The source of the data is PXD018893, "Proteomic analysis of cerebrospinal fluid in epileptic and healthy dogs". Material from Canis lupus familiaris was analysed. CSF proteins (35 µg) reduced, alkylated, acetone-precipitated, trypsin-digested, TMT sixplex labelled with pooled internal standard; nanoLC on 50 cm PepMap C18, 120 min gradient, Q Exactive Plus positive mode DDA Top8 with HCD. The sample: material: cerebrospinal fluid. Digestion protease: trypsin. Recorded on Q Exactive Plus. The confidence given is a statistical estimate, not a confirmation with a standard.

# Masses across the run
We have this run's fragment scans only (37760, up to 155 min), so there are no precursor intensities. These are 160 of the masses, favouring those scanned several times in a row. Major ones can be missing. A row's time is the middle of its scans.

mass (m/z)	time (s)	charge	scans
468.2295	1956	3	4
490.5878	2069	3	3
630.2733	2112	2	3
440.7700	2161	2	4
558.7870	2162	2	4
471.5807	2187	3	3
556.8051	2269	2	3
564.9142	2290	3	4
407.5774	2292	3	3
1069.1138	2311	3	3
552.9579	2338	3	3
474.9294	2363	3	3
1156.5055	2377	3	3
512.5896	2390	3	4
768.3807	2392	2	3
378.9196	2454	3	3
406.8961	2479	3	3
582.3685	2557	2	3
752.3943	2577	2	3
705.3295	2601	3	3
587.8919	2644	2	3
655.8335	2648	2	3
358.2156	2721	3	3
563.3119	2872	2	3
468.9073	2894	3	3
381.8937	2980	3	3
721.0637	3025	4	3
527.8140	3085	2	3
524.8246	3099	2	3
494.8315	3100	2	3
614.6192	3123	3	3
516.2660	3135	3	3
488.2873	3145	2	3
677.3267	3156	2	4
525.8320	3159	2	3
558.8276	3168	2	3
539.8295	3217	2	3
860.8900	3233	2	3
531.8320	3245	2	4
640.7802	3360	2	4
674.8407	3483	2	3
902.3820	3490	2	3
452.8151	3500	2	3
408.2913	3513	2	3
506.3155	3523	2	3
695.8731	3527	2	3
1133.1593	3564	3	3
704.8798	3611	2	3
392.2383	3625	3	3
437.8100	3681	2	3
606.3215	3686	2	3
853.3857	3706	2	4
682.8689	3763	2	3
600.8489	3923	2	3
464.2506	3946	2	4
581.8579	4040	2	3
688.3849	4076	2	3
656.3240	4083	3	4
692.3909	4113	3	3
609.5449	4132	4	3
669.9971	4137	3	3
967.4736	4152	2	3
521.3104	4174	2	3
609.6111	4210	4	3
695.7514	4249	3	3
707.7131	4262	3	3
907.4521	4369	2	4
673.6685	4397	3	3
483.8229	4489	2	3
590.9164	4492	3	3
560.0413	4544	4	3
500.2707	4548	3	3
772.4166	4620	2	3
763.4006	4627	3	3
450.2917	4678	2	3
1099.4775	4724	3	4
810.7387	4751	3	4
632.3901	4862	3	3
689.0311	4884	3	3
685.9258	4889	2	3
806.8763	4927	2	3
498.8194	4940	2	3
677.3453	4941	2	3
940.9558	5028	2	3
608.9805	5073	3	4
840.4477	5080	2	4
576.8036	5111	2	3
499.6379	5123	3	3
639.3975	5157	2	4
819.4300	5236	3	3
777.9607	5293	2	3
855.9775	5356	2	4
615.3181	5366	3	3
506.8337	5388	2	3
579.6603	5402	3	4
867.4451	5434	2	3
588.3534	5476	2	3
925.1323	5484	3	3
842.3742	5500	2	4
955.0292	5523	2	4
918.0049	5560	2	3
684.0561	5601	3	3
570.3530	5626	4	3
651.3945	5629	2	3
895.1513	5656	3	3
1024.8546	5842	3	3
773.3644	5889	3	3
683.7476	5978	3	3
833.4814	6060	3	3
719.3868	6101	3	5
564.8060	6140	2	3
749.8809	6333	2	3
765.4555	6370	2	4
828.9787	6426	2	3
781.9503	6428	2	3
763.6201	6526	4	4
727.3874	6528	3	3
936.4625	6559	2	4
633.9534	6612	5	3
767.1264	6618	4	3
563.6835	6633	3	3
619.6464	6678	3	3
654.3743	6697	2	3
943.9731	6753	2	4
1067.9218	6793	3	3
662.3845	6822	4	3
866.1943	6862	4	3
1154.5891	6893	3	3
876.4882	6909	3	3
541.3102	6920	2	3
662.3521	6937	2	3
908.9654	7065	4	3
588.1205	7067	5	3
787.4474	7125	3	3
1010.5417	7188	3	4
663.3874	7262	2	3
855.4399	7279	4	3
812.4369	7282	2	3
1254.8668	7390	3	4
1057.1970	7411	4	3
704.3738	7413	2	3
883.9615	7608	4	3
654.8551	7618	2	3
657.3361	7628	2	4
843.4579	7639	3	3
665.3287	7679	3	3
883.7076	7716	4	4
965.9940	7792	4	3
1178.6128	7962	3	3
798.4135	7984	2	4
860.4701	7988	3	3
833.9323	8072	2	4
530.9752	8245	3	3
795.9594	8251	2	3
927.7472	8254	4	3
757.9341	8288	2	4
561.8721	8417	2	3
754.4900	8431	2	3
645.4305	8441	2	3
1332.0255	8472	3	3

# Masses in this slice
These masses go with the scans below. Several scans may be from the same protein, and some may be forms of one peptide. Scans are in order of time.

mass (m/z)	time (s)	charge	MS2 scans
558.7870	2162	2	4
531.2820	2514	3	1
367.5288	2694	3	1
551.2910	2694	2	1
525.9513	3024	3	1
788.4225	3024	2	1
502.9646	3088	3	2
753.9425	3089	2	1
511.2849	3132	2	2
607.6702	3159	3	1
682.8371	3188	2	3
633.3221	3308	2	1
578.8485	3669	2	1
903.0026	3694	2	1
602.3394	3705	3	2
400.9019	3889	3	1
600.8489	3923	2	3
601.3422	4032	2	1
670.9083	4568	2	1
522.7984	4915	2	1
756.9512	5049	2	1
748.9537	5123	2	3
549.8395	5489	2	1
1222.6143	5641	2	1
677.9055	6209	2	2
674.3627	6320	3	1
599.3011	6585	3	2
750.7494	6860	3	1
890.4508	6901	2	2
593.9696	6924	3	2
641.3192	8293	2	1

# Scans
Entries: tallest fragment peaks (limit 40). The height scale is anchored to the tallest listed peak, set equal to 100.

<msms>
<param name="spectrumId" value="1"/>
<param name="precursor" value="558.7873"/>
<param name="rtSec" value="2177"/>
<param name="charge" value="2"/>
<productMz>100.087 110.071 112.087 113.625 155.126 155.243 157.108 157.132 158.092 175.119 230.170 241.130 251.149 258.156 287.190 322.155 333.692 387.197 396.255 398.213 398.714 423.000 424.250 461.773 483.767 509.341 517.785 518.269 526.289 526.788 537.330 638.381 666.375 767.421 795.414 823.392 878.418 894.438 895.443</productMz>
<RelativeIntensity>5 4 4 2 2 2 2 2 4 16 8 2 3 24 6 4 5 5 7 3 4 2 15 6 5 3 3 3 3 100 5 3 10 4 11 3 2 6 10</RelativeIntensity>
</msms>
Candidates, best first: {"(+229.16)-GHLEEM(+15.99)R": "99%"}
Protein: Apolipoprotein E (APOE, P18649)
Assignments: y(1) 175.119; y(2) 322.155; b(1) 287.190; b(2) 424.250; b(3) 537.330; b(4) 666.375; b(4)++ 333.692; b(5) 795.414; b(5)++ 398.213; y(1)-H2O 157.108; y(1)-NH3 158.092; y(2)-CH4SO 258.156; y(3)-CH4SO 387.197; a(2) 396.255; a(3) 509.341; a(4) 638.381; a(5) 767.421; precursor-CH4SO++ 526.788; H immonium 110.071; R-NH3 immonium 112.087; cleaved tag 230.170

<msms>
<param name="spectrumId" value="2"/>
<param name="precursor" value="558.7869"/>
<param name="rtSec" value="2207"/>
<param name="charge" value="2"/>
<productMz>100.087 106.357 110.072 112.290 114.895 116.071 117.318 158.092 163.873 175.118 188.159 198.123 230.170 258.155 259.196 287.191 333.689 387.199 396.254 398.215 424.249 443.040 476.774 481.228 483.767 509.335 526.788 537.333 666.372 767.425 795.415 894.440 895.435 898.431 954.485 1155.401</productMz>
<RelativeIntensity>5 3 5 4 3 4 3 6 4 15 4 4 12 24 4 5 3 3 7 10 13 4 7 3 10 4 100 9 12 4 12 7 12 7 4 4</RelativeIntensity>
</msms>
The same precursor as scan 1. Recurring here: scan 1's b(1), b(2), b(3), b(4), b(4)++, b(5), b(5)++ and y(1).
Candidates, best first: {"(+229.16)-GHLEEM(+15.99)R": "99%"}
Protein: Apolipoprotein E (APOE, P18649)
Assignments: y(1) 175.118; b(1) 287.191; b(2) 424.249; b(3) 537.333; b(4) 666.372; b(4)++ 333.689; b(5) 795.415; b(5)++ 398.215; y(1)-NH3 158.092; y(2)-CH4SO 258.155; y(3)-CH4SO 387.199; a(1) 259.196; a(2) 396.254; a(3) 509.335; a(5) 767.425; precursor-CH4SO++ 526.788; H immonium 110.072; cleaved tag 230.170

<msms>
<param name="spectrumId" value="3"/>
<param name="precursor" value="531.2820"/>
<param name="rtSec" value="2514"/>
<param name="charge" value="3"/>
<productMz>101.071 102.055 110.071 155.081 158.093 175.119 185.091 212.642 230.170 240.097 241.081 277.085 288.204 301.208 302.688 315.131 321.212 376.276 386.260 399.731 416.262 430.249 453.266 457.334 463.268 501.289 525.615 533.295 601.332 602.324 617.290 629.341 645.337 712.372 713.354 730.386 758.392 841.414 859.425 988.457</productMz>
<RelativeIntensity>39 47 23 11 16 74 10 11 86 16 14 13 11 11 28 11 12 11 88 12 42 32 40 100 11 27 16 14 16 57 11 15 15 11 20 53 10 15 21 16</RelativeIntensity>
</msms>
Candidates, best first: {"VK(+229.16)M(+15.99)EEQADQIR": "99%"}
Protein: Apolipoprotein E (APOE, P18649)
Assignments: y(1) 175.119; y(2) 288.204; y(3) 416.262; y(5) 602.324; y(6) 730.386; y(7) 859.425; y(8) 988.457; b(2) 457.334; b(3)++ 302.688; y(1)-NH3 158.093; y(6)-H2O 712.372; y(6)-NH3 713.354; y(7)-H2O 841.414; int M(+15.99)E 277.085; int QAD 315.131; Q immonium 101.071; E immonium 102.055; cleaved tag 230.170

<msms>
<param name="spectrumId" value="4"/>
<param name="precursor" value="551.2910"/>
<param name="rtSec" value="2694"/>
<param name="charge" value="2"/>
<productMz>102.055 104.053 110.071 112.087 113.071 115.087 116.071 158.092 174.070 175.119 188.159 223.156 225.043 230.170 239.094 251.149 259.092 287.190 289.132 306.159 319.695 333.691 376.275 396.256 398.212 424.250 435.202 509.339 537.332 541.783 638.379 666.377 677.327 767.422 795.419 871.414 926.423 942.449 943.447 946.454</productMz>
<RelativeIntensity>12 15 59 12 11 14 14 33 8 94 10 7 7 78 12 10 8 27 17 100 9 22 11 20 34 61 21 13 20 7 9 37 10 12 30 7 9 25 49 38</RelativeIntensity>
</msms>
Candidates, best first: {"(+229.16)-GHLEEMR picked at isotope +1": "98%"}
Protein: Apolipoprotein E (APOE, P18649)
Assignments: y(1) 175.119; y(2) 306.159; y(3) 435.202; y(5) 677.327; b(1) 287.190; b(2) 424.250; b(3) 537.332; b(4) 666.377; b(4)++ 333.691; b(5) 795.419; b(5)++ 398.212; y(1)-NH3 158.092; y(2)-NH3 289.132; a(2) 396.256; a(3) 509.339; a(4) 638.379; a(5) 767.422; precursor-H2O++ 541.783; int HL-CO 223.156; int HL 251.149; int EE 259.092; E immonium 102.055; M immonium 104.053; H immonium 110.071; R-NH3 immonium 112.087; cleaved tag 230.170

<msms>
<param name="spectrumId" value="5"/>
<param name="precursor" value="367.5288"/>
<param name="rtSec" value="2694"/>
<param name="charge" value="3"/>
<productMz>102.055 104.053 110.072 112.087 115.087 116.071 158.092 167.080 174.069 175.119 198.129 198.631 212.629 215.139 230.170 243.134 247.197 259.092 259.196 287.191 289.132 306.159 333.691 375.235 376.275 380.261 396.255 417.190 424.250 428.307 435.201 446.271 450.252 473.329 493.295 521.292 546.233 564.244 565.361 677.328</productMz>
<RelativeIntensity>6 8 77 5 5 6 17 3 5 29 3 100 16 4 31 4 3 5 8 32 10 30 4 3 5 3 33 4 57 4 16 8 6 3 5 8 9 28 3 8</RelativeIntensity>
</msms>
Against scan 2, this peptide measures about 15.99 Da lighter. The peaks in common include scan 2's b(1), b(2), b(4)++ and y(1).
Candidates, best first: {"(+229.16)-GHLEEMR": "99%"}
Protein: Apolipoprotein E (APOE, P18649)
Assignments: y(1) 175.119; y(2) 306.159; y(3) 435.201; y(4) 564.244; y(5) 677.328; b(1) 287.191; b(2) 424.250; b(2)++ 212.629; b(4)++ 333.691; y(1)-NH3 158.092; y(2)-NH3 289.132; y(3)-H2O 417.190; y(4)-H2O 546.233; a(1) 259.196; a(2) 396.255; int LE-CO 215.139; int LE 243.134; int EE 259.092; E immonium 102.055; M immonium 104.053; H immonium 110.072; R-NH3 immonium 112.087; cleaved tag 230.170

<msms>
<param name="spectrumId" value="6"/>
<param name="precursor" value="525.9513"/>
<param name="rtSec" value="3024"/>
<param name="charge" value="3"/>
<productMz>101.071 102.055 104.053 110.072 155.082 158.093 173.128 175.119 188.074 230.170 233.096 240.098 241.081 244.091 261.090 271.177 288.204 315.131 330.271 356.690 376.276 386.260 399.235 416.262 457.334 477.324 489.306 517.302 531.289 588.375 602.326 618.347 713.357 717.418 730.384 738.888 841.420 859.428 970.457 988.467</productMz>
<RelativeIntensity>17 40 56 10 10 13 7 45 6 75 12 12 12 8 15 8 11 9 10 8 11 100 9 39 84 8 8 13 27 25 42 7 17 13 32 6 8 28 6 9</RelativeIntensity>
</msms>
Compared with scan 3, the neutral mass is about 15.99 Da lighter. Shared peaks include that scan's b(2), y(1), y(2), y(3), y(5), y(6), y(7) and y(8).
Candidates, best first: {"VK(+229.16)MEEQADQIR": "99%"}
Protein: Apolipoprotein E (APOE, P18649)
Assignments: y(1) 175.119; y(2) 288.204; y(3) 416.262; y(4) 531.289; y(5) 602.326; y(6) 730.384; y(7) 859.428; y(8) 988.467; y(10)++ 738.888; b(2) 457.334; b(3) 588.375; b(4) 717.418; y(1)-NH3 158.093; y(2)-NH3 271.177; y(3)-NH3 399.235; y(6)-NH3 713.357; y(6)-H2O++ 356.690; y(7)-H2O 841.420; y(8)-H2O 970.457; int ME-CO 233.096; int DQ 244.091; int ME 261.090; int QAD 315.131; int K(+229.16)M 489.306; int K(+229.16)ME 618.347; Q immonium 101.071; E immonium 102.055; M immonium 104.053; cleaved tag 230.170

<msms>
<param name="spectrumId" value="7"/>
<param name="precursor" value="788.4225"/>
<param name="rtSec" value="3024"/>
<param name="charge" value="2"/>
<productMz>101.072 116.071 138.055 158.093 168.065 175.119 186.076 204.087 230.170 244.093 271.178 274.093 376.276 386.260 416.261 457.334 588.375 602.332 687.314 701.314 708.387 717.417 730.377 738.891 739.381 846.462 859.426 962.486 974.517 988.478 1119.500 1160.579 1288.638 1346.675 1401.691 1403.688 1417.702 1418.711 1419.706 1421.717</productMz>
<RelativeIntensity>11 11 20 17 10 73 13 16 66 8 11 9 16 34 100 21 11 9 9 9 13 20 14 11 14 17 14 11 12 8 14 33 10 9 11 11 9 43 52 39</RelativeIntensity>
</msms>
Same neutral mass as scan 6, at another charge and at about the same time. Shared peaks include that scan's b(4), y(1), y(3), y(5), y(6), y(7), y(8) and y(10)++.
Candidates, best first: {"VK(+229.16)MEEQADQIR": "99%"}
Protein: Apolipoprotein E (APOE, P18649)
Assignments: y(1) 175.119; y(3) 416.261; y(5) 602.332; y(6) 730.377; y(7) 859.426; y(8) 988.478; y(9) 1119.500; y(10)++ 738.891; b(2) 457.334; b(3) 588.375; b(4) 717.417; b(5) 846.462; b(6) 974.517; b(8) 1160.579; b(9) 1288.638; y(1)-NH3 158.093; y(2)-NH3 271.178; int DQ 244.093; Q immonium 101.072; cleaved tag 230.170

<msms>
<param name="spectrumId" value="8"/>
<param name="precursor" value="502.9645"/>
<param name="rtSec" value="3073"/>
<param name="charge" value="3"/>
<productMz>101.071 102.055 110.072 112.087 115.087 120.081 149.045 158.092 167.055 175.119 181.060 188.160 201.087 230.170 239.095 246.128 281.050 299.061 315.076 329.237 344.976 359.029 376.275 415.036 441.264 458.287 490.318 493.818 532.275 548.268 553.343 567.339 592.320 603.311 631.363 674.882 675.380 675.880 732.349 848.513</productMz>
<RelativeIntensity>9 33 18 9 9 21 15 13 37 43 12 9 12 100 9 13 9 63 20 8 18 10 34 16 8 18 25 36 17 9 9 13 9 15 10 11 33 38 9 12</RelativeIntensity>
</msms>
Candidates, best first: {"(+229.16)-QK(+229.16)AEAFQAR": "98%"}
Protein: Apolipoprotein E (APOE, P18649)
Assignments: y(1) 175.119; y(5) 592.320; b(4)++ 458.287; b(6)++ 567.339; b(7)++ 631.363; y(1)-NH3 158.092; Q immonium 101.071; E immonium 102.055; R-NH3 immonium 112.087; F immonium 120.081; cleaved tag 230.170

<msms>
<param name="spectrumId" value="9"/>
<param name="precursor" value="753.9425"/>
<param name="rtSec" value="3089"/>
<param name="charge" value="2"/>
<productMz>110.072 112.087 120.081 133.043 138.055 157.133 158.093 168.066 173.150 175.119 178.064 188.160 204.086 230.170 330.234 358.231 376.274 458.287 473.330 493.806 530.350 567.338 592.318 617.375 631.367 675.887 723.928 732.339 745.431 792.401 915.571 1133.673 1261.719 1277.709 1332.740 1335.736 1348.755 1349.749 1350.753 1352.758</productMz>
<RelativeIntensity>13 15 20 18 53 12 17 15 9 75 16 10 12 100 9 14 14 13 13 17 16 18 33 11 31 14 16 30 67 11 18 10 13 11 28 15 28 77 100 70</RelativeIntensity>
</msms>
The same neutral mass as scan 8, at another charge and at about the same time. Shared peaks include scan 8's b(4)++, b(6)++, b(7)++, y(1) and y(5).
Candidates, best first: {"(+229.16)-QK(+229.16)AEAFQAR": "99%"}
Protein: Apolipoprotein E (APOE, P18649)
Assignments: y(1) 175.119; y(5) 592.318; y(7) 792.401; b(1) 358.231; b(4) 915.571; b(4)++ 458.287; b(5)++ 493.806; b(6) 1133.673; b(6)++ 567.338; b(7) 1261.719; b(7)++ 631.367; y(1)-NH3 158.093; a(1) 330.234; precursor-NH3++ 745.431; R-NH3 immonium 112.087; F immonium 120.081; cleaved tag 230.170

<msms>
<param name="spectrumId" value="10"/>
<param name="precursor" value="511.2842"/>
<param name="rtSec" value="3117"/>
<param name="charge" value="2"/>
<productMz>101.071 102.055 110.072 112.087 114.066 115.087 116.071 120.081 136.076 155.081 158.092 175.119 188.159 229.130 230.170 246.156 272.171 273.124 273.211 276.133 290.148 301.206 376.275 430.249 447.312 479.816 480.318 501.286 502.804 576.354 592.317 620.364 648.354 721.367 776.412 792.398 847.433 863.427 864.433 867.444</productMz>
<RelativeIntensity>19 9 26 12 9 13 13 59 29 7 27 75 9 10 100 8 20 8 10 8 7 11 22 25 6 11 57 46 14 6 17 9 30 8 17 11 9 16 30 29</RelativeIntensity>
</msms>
Compared with scan 9, the neutral mass is about 485.32 Da lighter. Recurring here: scan 9's y(1) and y(5). Shifted by that mass: scan 9's b(4) to 430.249 (b(2) here), b(6) to 648.354 (b(4) here), b(7) to 776.412 (b(5) here).
Candidates, best first: {"(+229.16)-AEAFQAR": "99%"}
Protein: Apolipoprotein E (APOE, P18649)
Assignments: y(1) 175.119; y(2) 246.156; y(5) 592.317; y(6) 721.367; b(1) 301.206; b(2) 430.249; b(3) 501.286; b(4) 648.354; b(5) 776.412; y(1)-NH3 158.092; y(2)-NH3 229.130; a(1) 273.211; a(4) 620.364; int FQ 276.133; Q immonium 101.071; E immonium 102.055; R-NH3 immonium 112.087; F immonium 120.081; cleaved tag 230.170

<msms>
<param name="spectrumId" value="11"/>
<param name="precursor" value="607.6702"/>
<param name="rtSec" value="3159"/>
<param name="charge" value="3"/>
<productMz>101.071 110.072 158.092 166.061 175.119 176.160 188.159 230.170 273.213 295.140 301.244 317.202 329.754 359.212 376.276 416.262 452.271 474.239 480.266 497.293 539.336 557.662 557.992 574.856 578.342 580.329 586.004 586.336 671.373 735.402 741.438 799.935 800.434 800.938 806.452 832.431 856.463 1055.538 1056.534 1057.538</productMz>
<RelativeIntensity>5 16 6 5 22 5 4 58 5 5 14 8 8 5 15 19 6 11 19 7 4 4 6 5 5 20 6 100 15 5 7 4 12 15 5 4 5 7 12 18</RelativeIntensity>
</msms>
Candidates, best first: {"(+229.16)-VK(+229.16)M(+15.99)EEQADQIR": "60%", "anything else": "40%"}
Protein: Apolipoprotein E (APOE, P18649), if the peptide is right
Assignments: y(1) 175.119; y(3) 416.262; y(1)-NH3 158.092; a(1) 301.244; precursor-CH4SO+++ 586.336; Q immonium 101.071; cleaved tag 230.170

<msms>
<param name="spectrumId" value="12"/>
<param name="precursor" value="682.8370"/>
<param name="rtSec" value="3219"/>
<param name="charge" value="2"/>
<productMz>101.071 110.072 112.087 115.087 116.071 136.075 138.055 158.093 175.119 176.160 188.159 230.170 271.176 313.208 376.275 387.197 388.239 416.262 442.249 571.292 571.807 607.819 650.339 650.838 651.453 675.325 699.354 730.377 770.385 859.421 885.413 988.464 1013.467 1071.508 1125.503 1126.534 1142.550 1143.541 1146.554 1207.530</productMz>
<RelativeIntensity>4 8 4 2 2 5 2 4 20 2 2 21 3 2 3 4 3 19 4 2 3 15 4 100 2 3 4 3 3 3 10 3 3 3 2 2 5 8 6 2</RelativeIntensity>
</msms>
Against scan 3, the neutral mass is about 227.16 Da lighter. The peaks in common include scan 3's y(1), y(3), y(6), y(7) and y(8).
Candidates, best first: {"(+229.16)-M(+15.99)EEQADQIR": "99%"}
Protein: Apolipoprotein E (APOE, P18649)
Assignments: y(1) 175.119; y(3) 416.262; y(6) 730.377; y(7) 859.421; y(8) 988.464; y(1)-NH3 158.093; y(2)-NH3 271.176; b(2)-CH4SO 442.249; b(3)-CH4SO 571.292; b(5)-CH4SO 770.385; b(6)-CH4SO 885.413; b(7)-CH4SO 1013.467; precursor-CH4SO++ 650.838; Q immonium 101.071; R-NH3 immonium 112.087; cleaved tag 230.170

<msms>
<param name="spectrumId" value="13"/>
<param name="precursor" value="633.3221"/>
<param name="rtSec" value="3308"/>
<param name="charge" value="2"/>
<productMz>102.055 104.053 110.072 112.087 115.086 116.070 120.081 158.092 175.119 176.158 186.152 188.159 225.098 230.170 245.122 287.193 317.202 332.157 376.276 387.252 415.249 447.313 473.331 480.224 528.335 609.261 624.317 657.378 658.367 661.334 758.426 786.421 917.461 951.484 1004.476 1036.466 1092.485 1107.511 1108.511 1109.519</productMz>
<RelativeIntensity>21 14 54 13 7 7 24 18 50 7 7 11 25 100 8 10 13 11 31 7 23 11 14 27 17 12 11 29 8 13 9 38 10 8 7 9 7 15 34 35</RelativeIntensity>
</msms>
Candidates, best first: {"(+229.16)-GQLEEMSSR": "99%"}
Protein: Apolipoprotein E (APOE, P18649)
Assignments: y(1) 175.119; y(4) 480.224; y(5) 609.261; b(1) 287.193; b(2) 415.249; b(3) 528.335; b(4) 657.378; b(5) 786.421; b(6) 917.461; y(1)-NH3 158.092; y(2)-NH3 245.122; y(3)-NH3 332.157; a(2) 387.252; a(5) 758.426; precursor-H2O++ 624.317; E immonium 102.055; M immonium 104.053; R-NH3 immonium 112.087; cleaved tag 230.170

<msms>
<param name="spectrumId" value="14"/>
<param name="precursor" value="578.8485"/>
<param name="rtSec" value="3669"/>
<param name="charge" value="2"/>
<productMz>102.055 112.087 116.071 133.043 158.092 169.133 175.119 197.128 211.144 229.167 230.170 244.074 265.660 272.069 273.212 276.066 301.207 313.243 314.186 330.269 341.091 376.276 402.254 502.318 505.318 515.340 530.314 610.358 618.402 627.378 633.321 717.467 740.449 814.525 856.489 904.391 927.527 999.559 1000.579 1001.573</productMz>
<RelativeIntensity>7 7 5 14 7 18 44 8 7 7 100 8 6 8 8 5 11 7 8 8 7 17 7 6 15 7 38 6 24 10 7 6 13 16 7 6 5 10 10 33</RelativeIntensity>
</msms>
Candidates, best first: {"(+229.16)-ATQPLLER": "99%"}
Protein: Apolipoprotein E (APOE, P18649)
Assignments: y(1) 175.119; y(7) 856.489; b(1) 301.207; b(2) 402.254; b(3) 530.314; b(5) 740.449; y(1)-NH3 158.092; y(5)-NH3 610.358; a(1) 273.212; a(3) 502.318; E immonium 102.055; R-NH3 immonium 112.087; cleaved tag 230.170

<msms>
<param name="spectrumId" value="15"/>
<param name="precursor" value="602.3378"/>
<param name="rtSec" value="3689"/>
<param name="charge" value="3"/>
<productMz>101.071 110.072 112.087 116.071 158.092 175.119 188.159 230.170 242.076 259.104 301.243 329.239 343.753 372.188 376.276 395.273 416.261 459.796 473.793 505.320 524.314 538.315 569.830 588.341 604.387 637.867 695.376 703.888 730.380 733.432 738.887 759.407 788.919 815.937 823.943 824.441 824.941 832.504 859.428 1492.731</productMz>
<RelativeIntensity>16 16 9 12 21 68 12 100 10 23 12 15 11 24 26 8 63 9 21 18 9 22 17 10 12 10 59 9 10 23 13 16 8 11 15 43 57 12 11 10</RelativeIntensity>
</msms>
Relative to scan 6, this peptide measures about 229.16 Da heavier. Shared peaks include that scan's y(1), y(3), y(6), y(7) and y(10)++.
Candidates, best first: {"(+229.16)-VK(+229.16)MEEQADQIR": "99%"}
Protein: Apolipoprotein E (APOE, P18649)
Assignments: y(1) 175.119; y(3) 416.261; y(6) 730.380; y(7) 859.428; y(10)++ 738.887; b(1) 329.239; b(2)++ 343.753; b(4)++ 473.793; b(5)++ 538.315; b(7)++ 637.867; b(8)++ 695.376; b(9)++ 759.407; y(1)-NH3 158.092; a(1) 301.243; Q immonium 101.071; R-NH3 immonium 112.087; cleaved tag 230.170

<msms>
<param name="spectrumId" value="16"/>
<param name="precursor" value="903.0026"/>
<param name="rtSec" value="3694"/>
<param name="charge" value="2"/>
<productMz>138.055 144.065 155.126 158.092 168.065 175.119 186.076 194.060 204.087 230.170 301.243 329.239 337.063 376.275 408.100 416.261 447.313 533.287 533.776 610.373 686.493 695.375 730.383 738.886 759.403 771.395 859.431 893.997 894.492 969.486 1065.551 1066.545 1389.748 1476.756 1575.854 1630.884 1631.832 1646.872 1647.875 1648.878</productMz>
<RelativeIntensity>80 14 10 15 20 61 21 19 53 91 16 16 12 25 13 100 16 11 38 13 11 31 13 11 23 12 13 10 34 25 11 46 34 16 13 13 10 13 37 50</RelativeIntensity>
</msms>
Same neutral mass as scan 15, at another charge and at about the same time. Shared peaks include scan 15's b(1), b(8)++, b(9)++, y(1), y(3), y(6), y(7) and y(10)++.
Candidates, best first: {"(+229.16)-VK(+229.16)MEEQADQIR": "99%"}
Protein: Apolipoprotein E (APOE, P18649)
Assignments: y(1) 175.119; y(3) 416.261; y(6) 730.383; y(7) 859.431; y(10) 1476.756; y(10)++ 738.886; b(1) 329.239; b(2) 686.493; b(8) 1389.748; b(8)++ 695.375; b(9)++ 759.403; b(10) 1630.884; y(1)-NH3 158.092; a(1) 301.243; precursor-H2O++ 893.997; precursor-NH3++ 894.492; cleaved tag 230.170

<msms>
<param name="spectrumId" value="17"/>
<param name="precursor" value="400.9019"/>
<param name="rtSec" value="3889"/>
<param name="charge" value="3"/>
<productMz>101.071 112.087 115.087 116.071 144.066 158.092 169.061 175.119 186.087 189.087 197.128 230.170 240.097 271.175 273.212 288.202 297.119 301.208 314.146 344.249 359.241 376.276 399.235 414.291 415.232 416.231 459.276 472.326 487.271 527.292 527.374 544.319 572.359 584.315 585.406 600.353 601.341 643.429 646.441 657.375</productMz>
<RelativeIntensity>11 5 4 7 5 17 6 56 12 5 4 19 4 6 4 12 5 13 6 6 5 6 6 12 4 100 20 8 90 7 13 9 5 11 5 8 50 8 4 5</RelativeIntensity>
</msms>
Candidates, best first: {"(+229.16)-ADALGQQLR": "99%"}
Protein: Apolipoprotein E (APOE, P18649)
Assignments: y(1) 175.119; y(2) 288.202; y(4) 544.319; y(5) 601.341; b(1) 301.208; b(2) 416.231; b(3) 487.271; b(4) 600.353; b(5) 657.375; y(1)-NH3 158.092; y(2)-NH3 271.175; y(3)-NH3 399.235; y(4)-NH3 527.292; y(5)-NH3 584.315; a(1) 273.212; a(3) 459.276; a(4) 572.359; int GQ 186.087; int GQQ 314.146; Q immonium 101.071; R-NH3 immonium 112.087; cleaved tag 230.170

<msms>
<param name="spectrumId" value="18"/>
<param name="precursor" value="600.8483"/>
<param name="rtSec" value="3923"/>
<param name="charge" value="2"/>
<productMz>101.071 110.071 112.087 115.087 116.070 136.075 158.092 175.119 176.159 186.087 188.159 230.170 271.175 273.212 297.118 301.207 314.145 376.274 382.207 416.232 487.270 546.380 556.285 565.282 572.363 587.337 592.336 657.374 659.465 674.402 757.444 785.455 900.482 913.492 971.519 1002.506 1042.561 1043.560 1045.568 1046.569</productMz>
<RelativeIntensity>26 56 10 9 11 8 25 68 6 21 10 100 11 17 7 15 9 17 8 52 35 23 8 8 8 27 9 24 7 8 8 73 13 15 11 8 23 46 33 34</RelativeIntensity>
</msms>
Same neutral mass as scan 17, at another charge. The peaks in common include scan 17's b(1), b(2), b(3), b(5) and y(1).
Candidates, best first: {"(+229.16)-ADALGQQLR": "99%"}
Protein: Apolipoprotein E (APOE, P18649)
Assignments: y(1) 175.119; y(7) 785.455; y(8) 900.482; b(1) 301.207; b(2) 416.232; b(3) 487.270; b(5) 657.374; b(7) 913.492; y(1)-NH3 158.092; y(2)-NH3 271.175; a(1) 273.212; precursor-NH3++ 592.336; int GQQ 314.145; Q immonium 101.071; R-NH3 immonium 112.087; cleaved tag 230.170

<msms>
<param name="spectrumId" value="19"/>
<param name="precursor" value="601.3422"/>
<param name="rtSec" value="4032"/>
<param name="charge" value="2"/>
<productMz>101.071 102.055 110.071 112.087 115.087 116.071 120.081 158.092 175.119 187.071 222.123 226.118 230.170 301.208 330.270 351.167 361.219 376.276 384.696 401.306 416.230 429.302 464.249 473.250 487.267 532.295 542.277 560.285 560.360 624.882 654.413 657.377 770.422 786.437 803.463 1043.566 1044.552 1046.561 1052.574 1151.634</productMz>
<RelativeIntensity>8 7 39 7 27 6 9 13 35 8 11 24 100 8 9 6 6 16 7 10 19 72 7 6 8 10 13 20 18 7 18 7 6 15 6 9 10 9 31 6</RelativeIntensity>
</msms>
Against scan 17, the neutral mass is about 0.99 Da heavier. The peaks in common include that scan's b(1), b(2), b(3), b(5) and y(1).
Candidates, best first: {"(+229.16)-ADALGQQ(+0.98)LR": "50%", "(+229.16)-ADALGQ(+0.98)QLR": "45%"}
Localization is not certain.
Protein: Apolipoprotein E (APOE, P18649)
Assignments, assuming the first: y(1) 175.119; y(7) 786.437; b(1) 301.208; b(2) 416.230; b(3) 487.267; b(5) 657.377; y(1)-NH3 158.092; Q immonium 101.071; R-NH3 immonium 112.087; cleaved tag 230.170

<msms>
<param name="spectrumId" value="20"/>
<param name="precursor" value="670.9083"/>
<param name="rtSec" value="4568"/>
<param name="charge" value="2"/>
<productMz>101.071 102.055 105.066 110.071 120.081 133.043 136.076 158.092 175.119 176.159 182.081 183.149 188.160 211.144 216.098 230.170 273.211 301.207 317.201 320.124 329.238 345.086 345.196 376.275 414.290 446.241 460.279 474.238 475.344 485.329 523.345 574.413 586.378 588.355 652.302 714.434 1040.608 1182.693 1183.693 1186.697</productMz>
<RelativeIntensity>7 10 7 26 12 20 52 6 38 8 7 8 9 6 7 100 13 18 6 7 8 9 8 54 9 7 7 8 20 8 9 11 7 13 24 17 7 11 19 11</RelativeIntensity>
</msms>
Compared with scan 14, the neutral mass is about 184.12 Da heavier. Shared peaks include that scan's b(1) and y(1). Shifted by that mass: that scan's b(2) to 586.378 (b(4) here), b(3) to 714.434 (b(5) here), y(7) to 1040.608 (y(9) here).
Candidates, best first: {"(+229.16)-ALATQPLLER": "99%"}
Protein: Apolipoprotein E (APOE, P18649)
Assignments: y(1) 175.119; y(9) 1040.608; b(1) 301.207; b(2) 414.290; b(3) 485.329; b(4) 586.378; b(5) 714.434; y(1)-NH3 158.092; a(1) 273.211; Q immonium 101.071; E immonium 102.055; cleaved tag 230.170

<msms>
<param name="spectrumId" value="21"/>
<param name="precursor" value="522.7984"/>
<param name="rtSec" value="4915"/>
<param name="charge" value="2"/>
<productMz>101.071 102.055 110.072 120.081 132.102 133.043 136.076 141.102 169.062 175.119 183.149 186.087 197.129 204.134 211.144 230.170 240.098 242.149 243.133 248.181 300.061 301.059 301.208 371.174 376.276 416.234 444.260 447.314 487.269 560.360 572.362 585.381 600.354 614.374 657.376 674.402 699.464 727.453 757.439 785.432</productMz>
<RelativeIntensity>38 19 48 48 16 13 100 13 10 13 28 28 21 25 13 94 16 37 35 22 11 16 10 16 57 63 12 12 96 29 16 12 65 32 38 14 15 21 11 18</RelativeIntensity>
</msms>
Compared with scan 18, this peptide measures about 156.10 Da lighter. The peaks in common include scan 18's b(1), b(2), b(3) and b(5).
Candidates, best first: {"(+229.16)-ADALGQQL": "99%"}
Protein: Apolipoprotein E (APOE, P18649)
Assignments: y(1) 132.102; b(1) 301.208; b(2) 416.234; b(3) 487.269; b(4) 600.354; b(5) 657.376; b(6) 785.432; y(2)-H2O 242.149; y(2)-NH3 243.133; a(4) 572.362; a(6) 757.439; Q immonium 101.071; cleaved tag 230.170

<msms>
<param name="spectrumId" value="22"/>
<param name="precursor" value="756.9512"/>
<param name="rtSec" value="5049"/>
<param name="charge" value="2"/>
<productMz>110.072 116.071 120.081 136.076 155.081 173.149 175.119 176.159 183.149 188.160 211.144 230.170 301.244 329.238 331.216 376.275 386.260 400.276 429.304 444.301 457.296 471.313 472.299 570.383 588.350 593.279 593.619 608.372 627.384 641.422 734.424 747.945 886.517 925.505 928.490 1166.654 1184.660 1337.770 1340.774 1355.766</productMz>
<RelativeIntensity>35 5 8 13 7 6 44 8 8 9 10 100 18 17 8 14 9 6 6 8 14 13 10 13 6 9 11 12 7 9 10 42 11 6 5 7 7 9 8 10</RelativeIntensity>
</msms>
Candidates, best first: no reliable match

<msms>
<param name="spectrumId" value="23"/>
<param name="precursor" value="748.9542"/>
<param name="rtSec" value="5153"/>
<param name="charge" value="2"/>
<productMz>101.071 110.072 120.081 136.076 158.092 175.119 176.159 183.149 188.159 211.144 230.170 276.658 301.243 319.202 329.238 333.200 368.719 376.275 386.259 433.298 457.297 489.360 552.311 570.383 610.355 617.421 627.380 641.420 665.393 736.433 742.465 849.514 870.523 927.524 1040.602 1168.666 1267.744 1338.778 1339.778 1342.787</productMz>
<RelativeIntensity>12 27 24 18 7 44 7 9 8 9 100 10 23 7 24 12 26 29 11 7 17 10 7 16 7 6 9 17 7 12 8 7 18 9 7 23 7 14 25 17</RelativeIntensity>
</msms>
Against scan 20, the neutral mass is about 156.09 Da heavier. The peaks in common include that scan's y(1) and y(9). Shifted by that mass: that scan's b(1) to 457.297 (b(3) here), b(2) to 570.383 (b(4) here), b(3) to 641.420 (b(5) here), b(4) to 742.465 (b(6) here), b(5) to 870.523 (b(7) here).
Candidates, best first: {"(+229.16)-VGALATQPLLER": "99%"}
Protein: Apolipoprotein E (APOE, P18649)
Assignments: y(1) 175.119; y(5) 627.380; y(8) 927.524; y(9) 1040.602; y(11) 1168.666; b(1) 329.238; b(2) 386.259; b(3) 457.297; b(4) 570.383; b(5) 641.420; b(6) 742.465; b(7) 870.523; y(1)-NH3 158.092; y(5)-NH3 610.355; a(1) 301.243; Q immonium 101.071; cleaved tag 230.170

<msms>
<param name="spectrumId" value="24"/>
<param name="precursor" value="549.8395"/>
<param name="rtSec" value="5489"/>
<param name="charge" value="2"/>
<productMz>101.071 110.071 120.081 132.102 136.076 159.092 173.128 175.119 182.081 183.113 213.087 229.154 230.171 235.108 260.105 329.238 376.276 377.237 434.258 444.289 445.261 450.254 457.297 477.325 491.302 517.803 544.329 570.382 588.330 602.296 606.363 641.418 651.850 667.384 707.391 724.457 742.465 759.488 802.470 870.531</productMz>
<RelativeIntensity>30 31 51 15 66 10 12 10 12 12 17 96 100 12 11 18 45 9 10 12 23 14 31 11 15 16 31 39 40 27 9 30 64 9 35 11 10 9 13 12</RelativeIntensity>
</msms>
Compared with scan 23, this peptide measures about 398.23 Da lighter. Recurring here: that scan's b(1), b(3), b(4), b(5), b(6) and b(7). Moved by the same mass: scan 23's y(5) to 229.154 (y(2) here).
Candidates, best first: {"(+229.16)-VGALATQPL": "99%"}
Protein: Apolipoprotein E (APOE, P18649)
Assignments: y(1) 132.102; y(2) 229.154; b(1) 329.238; b(3) 457.297; b(4) 570.382; b(5) 641.418; b(6) 742.465; b(7) 870.531; b(6)-H2O 724.457; Q immonium 101.071; cleaved tag 230.171

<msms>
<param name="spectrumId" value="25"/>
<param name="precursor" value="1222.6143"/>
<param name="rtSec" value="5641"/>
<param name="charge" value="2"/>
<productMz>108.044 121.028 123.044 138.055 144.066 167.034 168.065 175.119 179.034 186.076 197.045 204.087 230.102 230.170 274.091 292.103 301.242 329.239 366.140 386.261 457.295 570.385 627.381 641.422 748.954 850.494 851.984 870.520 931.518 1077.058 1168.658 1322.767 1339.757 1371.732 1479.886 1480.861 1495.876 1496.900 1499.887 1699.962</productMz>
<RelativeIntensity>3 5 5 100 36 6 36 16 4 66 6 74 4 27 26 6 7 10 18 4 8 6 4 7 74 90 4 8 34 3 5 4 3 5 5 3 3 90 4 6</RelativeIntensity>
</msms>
Candidates, best first: {"(+229.16)-VGALAT(+947.32)QPLLER": "90%"}
Protein: Apolipoprotein E (APOE, P18649)
Assignments: y(1) 175.119; y(5) 627.381; y(11) 1168.658; b(1) 329.239; b(2) 386.261; b(3) 457.295; b(4) 570.385; b(5) 641.422; b(7) 870.520; b(11) 1322.767; a(1) 301.242; oxonium HexNAc fragment 138.055; oxonium HexNAc fragment 144.066; oxonium HexNAc-2H2O 168.065; oxonium HexNAc-H2O 186.076; oxonium HexNAc 204.087; oxonium NeuAc-H2O 274.091; oxonium NeuAc 292.103; oxonium HexHexNAc 366.140; Y0++ 748.954; Y1++ 850.494; Y0 1496.900; Y1 1699.962; cleaved tag 230.170

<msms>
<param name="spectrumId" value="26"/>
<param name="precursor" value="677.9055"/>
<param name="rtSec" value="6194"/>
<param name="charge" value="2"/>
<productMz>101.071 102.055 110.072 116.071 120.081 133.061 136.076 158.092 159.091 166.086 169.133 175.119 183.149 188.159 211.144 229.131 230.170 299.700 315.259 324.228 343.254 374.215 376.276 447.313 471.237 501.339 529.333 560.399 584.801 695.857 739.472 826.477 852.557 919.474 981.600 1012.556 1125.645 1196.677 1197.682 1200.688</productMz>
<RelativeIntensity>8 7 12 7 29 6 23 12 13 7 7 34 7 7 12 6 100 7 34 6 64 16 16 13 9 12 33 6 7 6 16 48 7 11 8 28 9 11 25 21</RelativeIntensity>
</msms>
Candidates, best first: {"(+229.16)-LWPLLEQAR": "99%"}
Protein: Apolipoprotein E (APOE, P18649)
Assignments: y(1) 175.119; y(3) 374.215; y(7) 826.477; y(8) 1012.556; b(1) 343.254; b(2) 529.333; b(4) 739.472; b(5) 852.557; b(6) 981.600; y(1)-NH3 158.092; y(2)-NH3 229.131; a(1) 315.259; a(2) 501.339; int PL-CO 183.149; int PL 211.144; int PLL 324.228; Q immonium 101.071; E immonium 102.055; W immonium 159.091; cleaved tag 230.170

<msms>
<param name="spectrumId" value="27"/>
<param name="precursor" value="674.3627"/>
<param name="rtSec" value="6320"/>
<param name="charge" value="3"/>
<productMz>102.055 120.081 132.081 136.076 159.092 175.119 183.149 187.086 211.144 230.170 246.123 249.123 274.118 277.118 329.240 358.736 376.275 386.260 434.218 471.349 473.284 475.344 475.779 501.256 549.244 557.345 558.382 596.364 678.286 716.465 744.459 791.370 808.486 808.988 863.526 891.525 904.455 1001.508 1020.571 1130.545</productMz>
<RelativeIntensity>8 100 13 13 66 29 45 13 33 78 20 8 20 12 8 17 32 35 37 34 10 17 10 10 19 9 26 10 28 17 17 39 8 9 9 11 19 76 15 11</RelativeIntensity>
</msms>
Candidates, best first: {"LK(+229.16)SWFEPLLEDMQR": "99%"}
Protein: Apolipoprotein E (APOE, P18649)
Assignments: y(1) 175.119; y(3) 434.218; y(4) 549.244; y(5) 678.286; y(6) 791.370; y(7) 904.455; y(8) 1001.508; y(8)++ 501.256; y(9) 1130.545; b(2) 471.349; b(3) 558.382; b(4) 744.459; b(5) 891.525; b(6) 1020.571; a(4) 716.465; int PL-CO 183.149; int PL 211.144; int SW-CO 246.123; int FE-CO 249.123; int SW 274.118; int FE 277.118; E immonium 102.055; F immonium 120.081; W immonium 159.092; cleaved tag 230.170

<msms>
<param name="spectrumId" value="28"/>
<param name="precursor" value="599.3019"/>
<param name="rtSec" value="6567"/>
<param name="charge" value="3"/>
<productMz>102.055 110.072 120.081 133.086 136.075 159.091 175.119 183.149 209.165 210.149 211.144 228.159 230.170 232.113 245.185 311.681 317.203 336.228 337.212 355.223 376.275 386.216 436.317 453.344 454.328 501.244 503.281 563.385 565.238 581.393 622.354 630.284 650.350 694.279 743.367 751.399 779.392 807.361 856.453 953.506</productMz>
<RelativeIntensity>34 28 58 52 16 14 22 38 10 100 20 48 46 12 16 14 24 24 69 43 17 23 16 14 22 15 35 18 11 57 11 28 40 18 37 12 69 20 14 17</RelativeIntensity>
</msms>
Candidates, best first: {"(+229.16)-SWFEPLLEDM(+15.99)QR": "99%"}
Protein: Apolipoprotein E (APOE, P18649)
Assignments: y(1) 175.119; y(4) 565.238; y(5) 694.279; y(6) 807.361; b(1) 317.203; b(2) 503.281; b(3) 650.350; b(4) 779.392; y(3)-CH4SO 386.216; y(4)-CH4SO 501.244; y(5)-CH4SO 630.284; y(6)-CH4SO 743.367; y(7)-CH4SO 856.453; y(8)-CH4SO 953.506; a(3) 622.354; a(4) 751.399; E immonium 102.055; F immonium 120.081; W immonium 159.091; cleaved tag 230.170

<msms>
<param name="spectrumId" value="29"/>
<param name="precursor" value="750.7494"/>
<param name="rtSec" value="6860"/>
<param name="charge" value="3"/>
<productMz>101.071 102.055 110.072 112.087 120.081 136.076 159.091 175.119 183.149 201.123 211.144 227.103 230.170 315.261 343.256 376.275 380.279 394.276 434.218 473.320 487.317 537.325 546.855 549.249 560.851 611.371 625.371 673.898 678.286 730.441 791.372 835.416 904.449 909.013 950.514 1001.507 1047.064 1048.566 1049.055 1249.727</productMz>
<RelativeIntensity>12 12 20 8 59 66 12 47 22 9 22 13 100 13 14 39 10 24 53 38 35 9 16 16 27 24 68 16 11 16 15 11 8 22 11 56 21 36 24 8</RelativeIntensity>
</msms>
Against scan 27, this peptide measures about 229.16 Da heavier. The peaks in common include that scan's y(1), y(3), y(4), y(5), y(6), y(7) and y(8). Moved by the same mass: that scan's b(6) to 1249.727.
Candidates, best first: {"(+229.16)-LK(+229.16)SWFEPLLEDMQR": "99%"}
Protein: Apolipoprotein E (APOE, P18649)
Assignments: y(1) 175.119; y(3) 434.218; y(4) 549.249; y(5) 678.286; y(6) 791.372; y(7) 904.449; y(8) 1001.507; b(1) 343.256; b(3)++ 394.276; b(4)++ 487.317; b(5)++ 560.851; b(6) 1249.727; b(6)++ 625.371; b(7)++ 673.898; b(8)++ 730.441; b(11)++ 909.013; a(1) 315.261; int PL-CO 183.149; int PL 211.144; int EP 227.103; Q immonium 101.071; E immonium 102.055; R-NH3 immonium 112.087; F immonium 120.081; W immonium 159.091; cleaved tag 230.170

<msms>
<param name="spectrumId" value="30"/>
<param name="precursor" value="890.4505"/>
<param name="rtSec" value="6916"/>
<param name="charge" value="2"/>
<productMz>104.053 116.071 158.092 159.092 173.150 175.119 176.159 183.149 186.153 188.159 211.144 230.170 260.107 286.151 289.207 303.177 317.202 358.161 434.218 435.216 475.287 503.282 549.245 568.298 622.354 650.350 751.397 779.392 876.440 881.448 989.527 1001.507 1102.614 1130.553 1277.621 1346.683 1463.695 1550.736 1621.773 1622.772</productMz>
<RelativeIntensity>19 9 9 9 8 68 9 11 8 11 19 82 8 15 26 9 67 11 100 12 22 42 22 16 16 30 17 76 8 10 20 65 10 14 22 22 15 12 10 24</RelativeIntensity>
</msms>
Compared with scan 28, the neutral mass is about 16.00 Da lighter. Shared peaks include that scan's b(1), b(2), b(3), b(4) and y(1). Moved by the same mass: scan 28's y(4) to 549.245.
Candidates, best first: {"(+229.16)-SWFEPLLEDMQR": "99%"}
Protein: Apolipoprotein E (APOE, P18649)
Assignments: y(1) 175.119; y(2) 303.177; y(3) 434.218; y(4) 549.245; y(8) 1001.507; y(9) 1130.553; y(10) 1277.621; y(11) 1463.695; b(1) 317.202; b(2) 503.282; b(3) 650.350; b(4) 779.392; b(5) 876.440; b(6) 989.527; b(7) 1102.614; b(9) 1346.683; y(1)-NH3 158.092; y(2)-NH3 286.151; a(1) 289.207; a(2) 475.287; a(3) 622.354; a(4) 751.397; precursor-H2O++ 881.448; int PL-CO 183.149; int PL 211.144; int MQ 260.107; int LED 358.161; int PLLED 568.298; M immonium 104.053; W immonium 159.092; cleaved tag 230.170

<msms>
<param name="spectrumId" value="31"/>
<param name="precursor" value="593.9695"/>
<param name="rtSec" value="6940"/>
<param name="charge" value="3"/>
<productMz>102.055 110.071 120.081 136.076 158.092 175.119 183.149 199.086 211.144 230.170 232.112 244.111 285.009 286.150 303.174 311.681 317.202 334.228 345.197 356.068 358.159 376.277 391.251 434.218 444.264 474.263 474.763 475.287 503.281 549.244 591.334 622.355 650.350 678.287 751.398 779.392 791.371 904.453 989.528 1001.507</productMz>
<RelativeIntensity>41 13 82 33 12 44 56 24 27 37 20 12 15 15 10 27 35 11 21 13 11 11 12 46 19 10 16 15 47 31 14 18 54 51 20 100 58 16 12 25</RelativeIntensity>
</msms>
The same neutral mass as scan 30, in a different charge state and at about the same time. The peaks in common include scan 30's b(3), b(4), b(6), y(1), y(2), y(3), y(4) and y(8).
Candidates, best first: {"(+229.16)-SWFEPLLEDMQR": "99%"}
Protein: Apolipoprotein E (APOE, P18649)
Assignments: y(1) 175.119; y(2) 303.174; y(3) 434.218; y(4) 549.244; y(5) 678.287; y(6) 791.371; y(7) 904.453; y(8) 1001.507; b(1) 317.202; b(2) 503.281; b(3) 650.350; b(4) 779.392; b(6) 989.528; y(1)-NH3 158.092; y(2)-NH3 286.150; a(2) 475.287; a(3) 622.355; a(4) 751.398; int PL-CO 183.149; int PL 211.144; int LED 358.159; E immonium 102.055; F immonium 120.081; cleaved tag 230.170

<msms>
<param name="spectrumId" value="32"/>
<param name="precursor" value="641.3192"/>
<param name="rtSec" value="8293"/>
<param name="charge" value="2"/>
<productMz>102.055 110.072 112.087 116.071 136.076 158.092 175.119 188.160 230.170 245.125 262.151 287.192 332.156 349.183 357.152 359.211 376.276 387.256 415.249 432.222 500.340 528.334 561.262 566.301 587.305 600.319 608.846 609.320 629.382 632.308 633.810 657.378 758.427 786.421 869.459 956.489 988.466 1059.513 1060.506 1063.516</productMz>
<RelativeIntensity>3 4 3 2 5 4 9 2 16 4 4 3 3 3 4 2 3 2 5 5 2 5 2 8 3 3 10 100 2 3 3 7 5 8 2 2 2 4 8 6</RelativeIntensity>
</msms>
Against scan 13, the neutral mass is about 15.99 Da heavier. Shared peaks include scan 13's b(1), b(2), b(3), b(4), b(5) and y(1).
Candidates, best first: {"(+229.16)-GQLEEM(+15.99)SSR": "99%"}
Protein: Apolipoprotein E (APOE, P18649)
Assignments: y(1) 175.119; y(2) 262.151; y(3) 349.183; b(1) 287.192; b(2) 415.249; b(3) 528.334; b(4) 657.378; b(5) 786.421; y(1)-NH3 158.092; y(2)-NH3 245.125; y(3)-NH3 332.156; y(4)-CH4SO 432.222; y(5)-CH4SO 561.262; b(6)-CH4SO 869.459; b(7)-CH4SO 956.489; a(2) 387.256; a(3) 500.340; a(4) 629.382; a(5) 758.427; precursor-CH4SO++ 609.320; precursor-H2O++ 632.308; E immonium 102.055; R-NH3 immonium 112.087; cleaved tag 230.170

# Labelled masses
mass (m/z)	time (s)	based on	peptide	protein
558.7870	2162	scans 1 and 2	(+229.16)-GHLEEM(+15.99)R	APOE
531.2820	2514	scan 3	VK(+229.16)M(+15.99)EEQADQIR	APOE
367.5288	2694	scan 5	(+229.16)-GHLEEMR	APOE
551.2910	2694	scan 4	(+229.16)-GHLEEMR picked at isotope +1	APOE
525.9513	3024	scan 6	VK(+229.16)MEEQADQIR	APOE
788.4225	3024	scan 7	VK(+229.16)MEEQADQIR	APOE
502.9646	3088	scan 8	(+229.16)-QK(+229.16)AEAFQAR	APOE
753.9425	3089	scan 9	(+229.16)-QK(+229.16)AEAFQAR	APOE
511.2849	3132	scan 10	(+229.16)-AEAFQAR	APOE
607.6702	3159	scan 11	(+229.16)-VK(+229.16)M(+15.99)EEQADQIR (uncertain)	APOE, if the peptide is right
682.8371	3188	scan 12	(+229.16)-M(+15.99)EEQADQIR	APOE
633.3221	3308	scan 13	(+229.16)-GQLEEMSSR	APOE
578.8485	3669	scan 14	(+229.16)-ATQPLLER	APOE
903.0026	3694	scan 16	(+229.16)-VK(+229.16)MEEQADQIR	APOE
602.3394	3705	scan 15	(+229.16)-VK(+229.16)MEEQADQIR	APOE
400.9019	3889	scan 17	(+229.16)-ADALGQQLR	APOE
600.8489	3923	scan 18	(+229.16)-ADALGQQLR	APOE
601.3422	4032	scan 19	(+229.16)-ADALGQQ(+0.98)LR (site uncertain)	APOE
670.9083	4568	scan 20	(+229.16)-ALATQPLLER	APOE
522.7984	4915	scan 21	(+229.16)-ADALGQQL	APOE
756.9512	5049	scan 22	unknown	-
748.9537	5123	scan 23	(+229.16)-VGALATQPLLER	APOE
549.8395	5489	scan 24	(+229.16)-VGALATQPL	APOE
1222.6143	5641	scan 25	(+229.16)-VGALAT(+947.32)QPLLER	APOE
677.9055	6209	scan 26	(+229.16)-LWPLLEQAR	APOE
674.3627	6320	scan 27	LK(+229.16)SWFEPLLEDMQR	APOE
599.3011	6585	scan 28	(+229.16)-SWFEPLLEDM(+15.99)QR	APOE
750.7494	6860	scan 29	(+229.16)-LK(+229.16)SWFEPLLEDMQR	APOE
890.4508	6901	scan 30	(+229.16)-SWFEPLLEDMQR	APOE
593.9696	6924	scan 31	(+229.16)-SWFEPLLEDMQR	APOE
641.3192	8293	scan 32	(+229.16)-GQLEEM(+15.99)SSR	APOE

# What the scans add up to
- Scans 1, 2, 3, 4, 5, 6, 7, 8, 9, 10, 12, 13, 14, 15, 16, 17, 18, 19, 20, 21, 23, 24, 25, 26, 27, 28, 29, 30, 31 and 32: 15 peptides of Apolipoprotein E (APOE, P18649). These scans cover residues 205-213, 219-248, 251-257 and 265-298 of its 323 residues. Scan 11 may belong here too.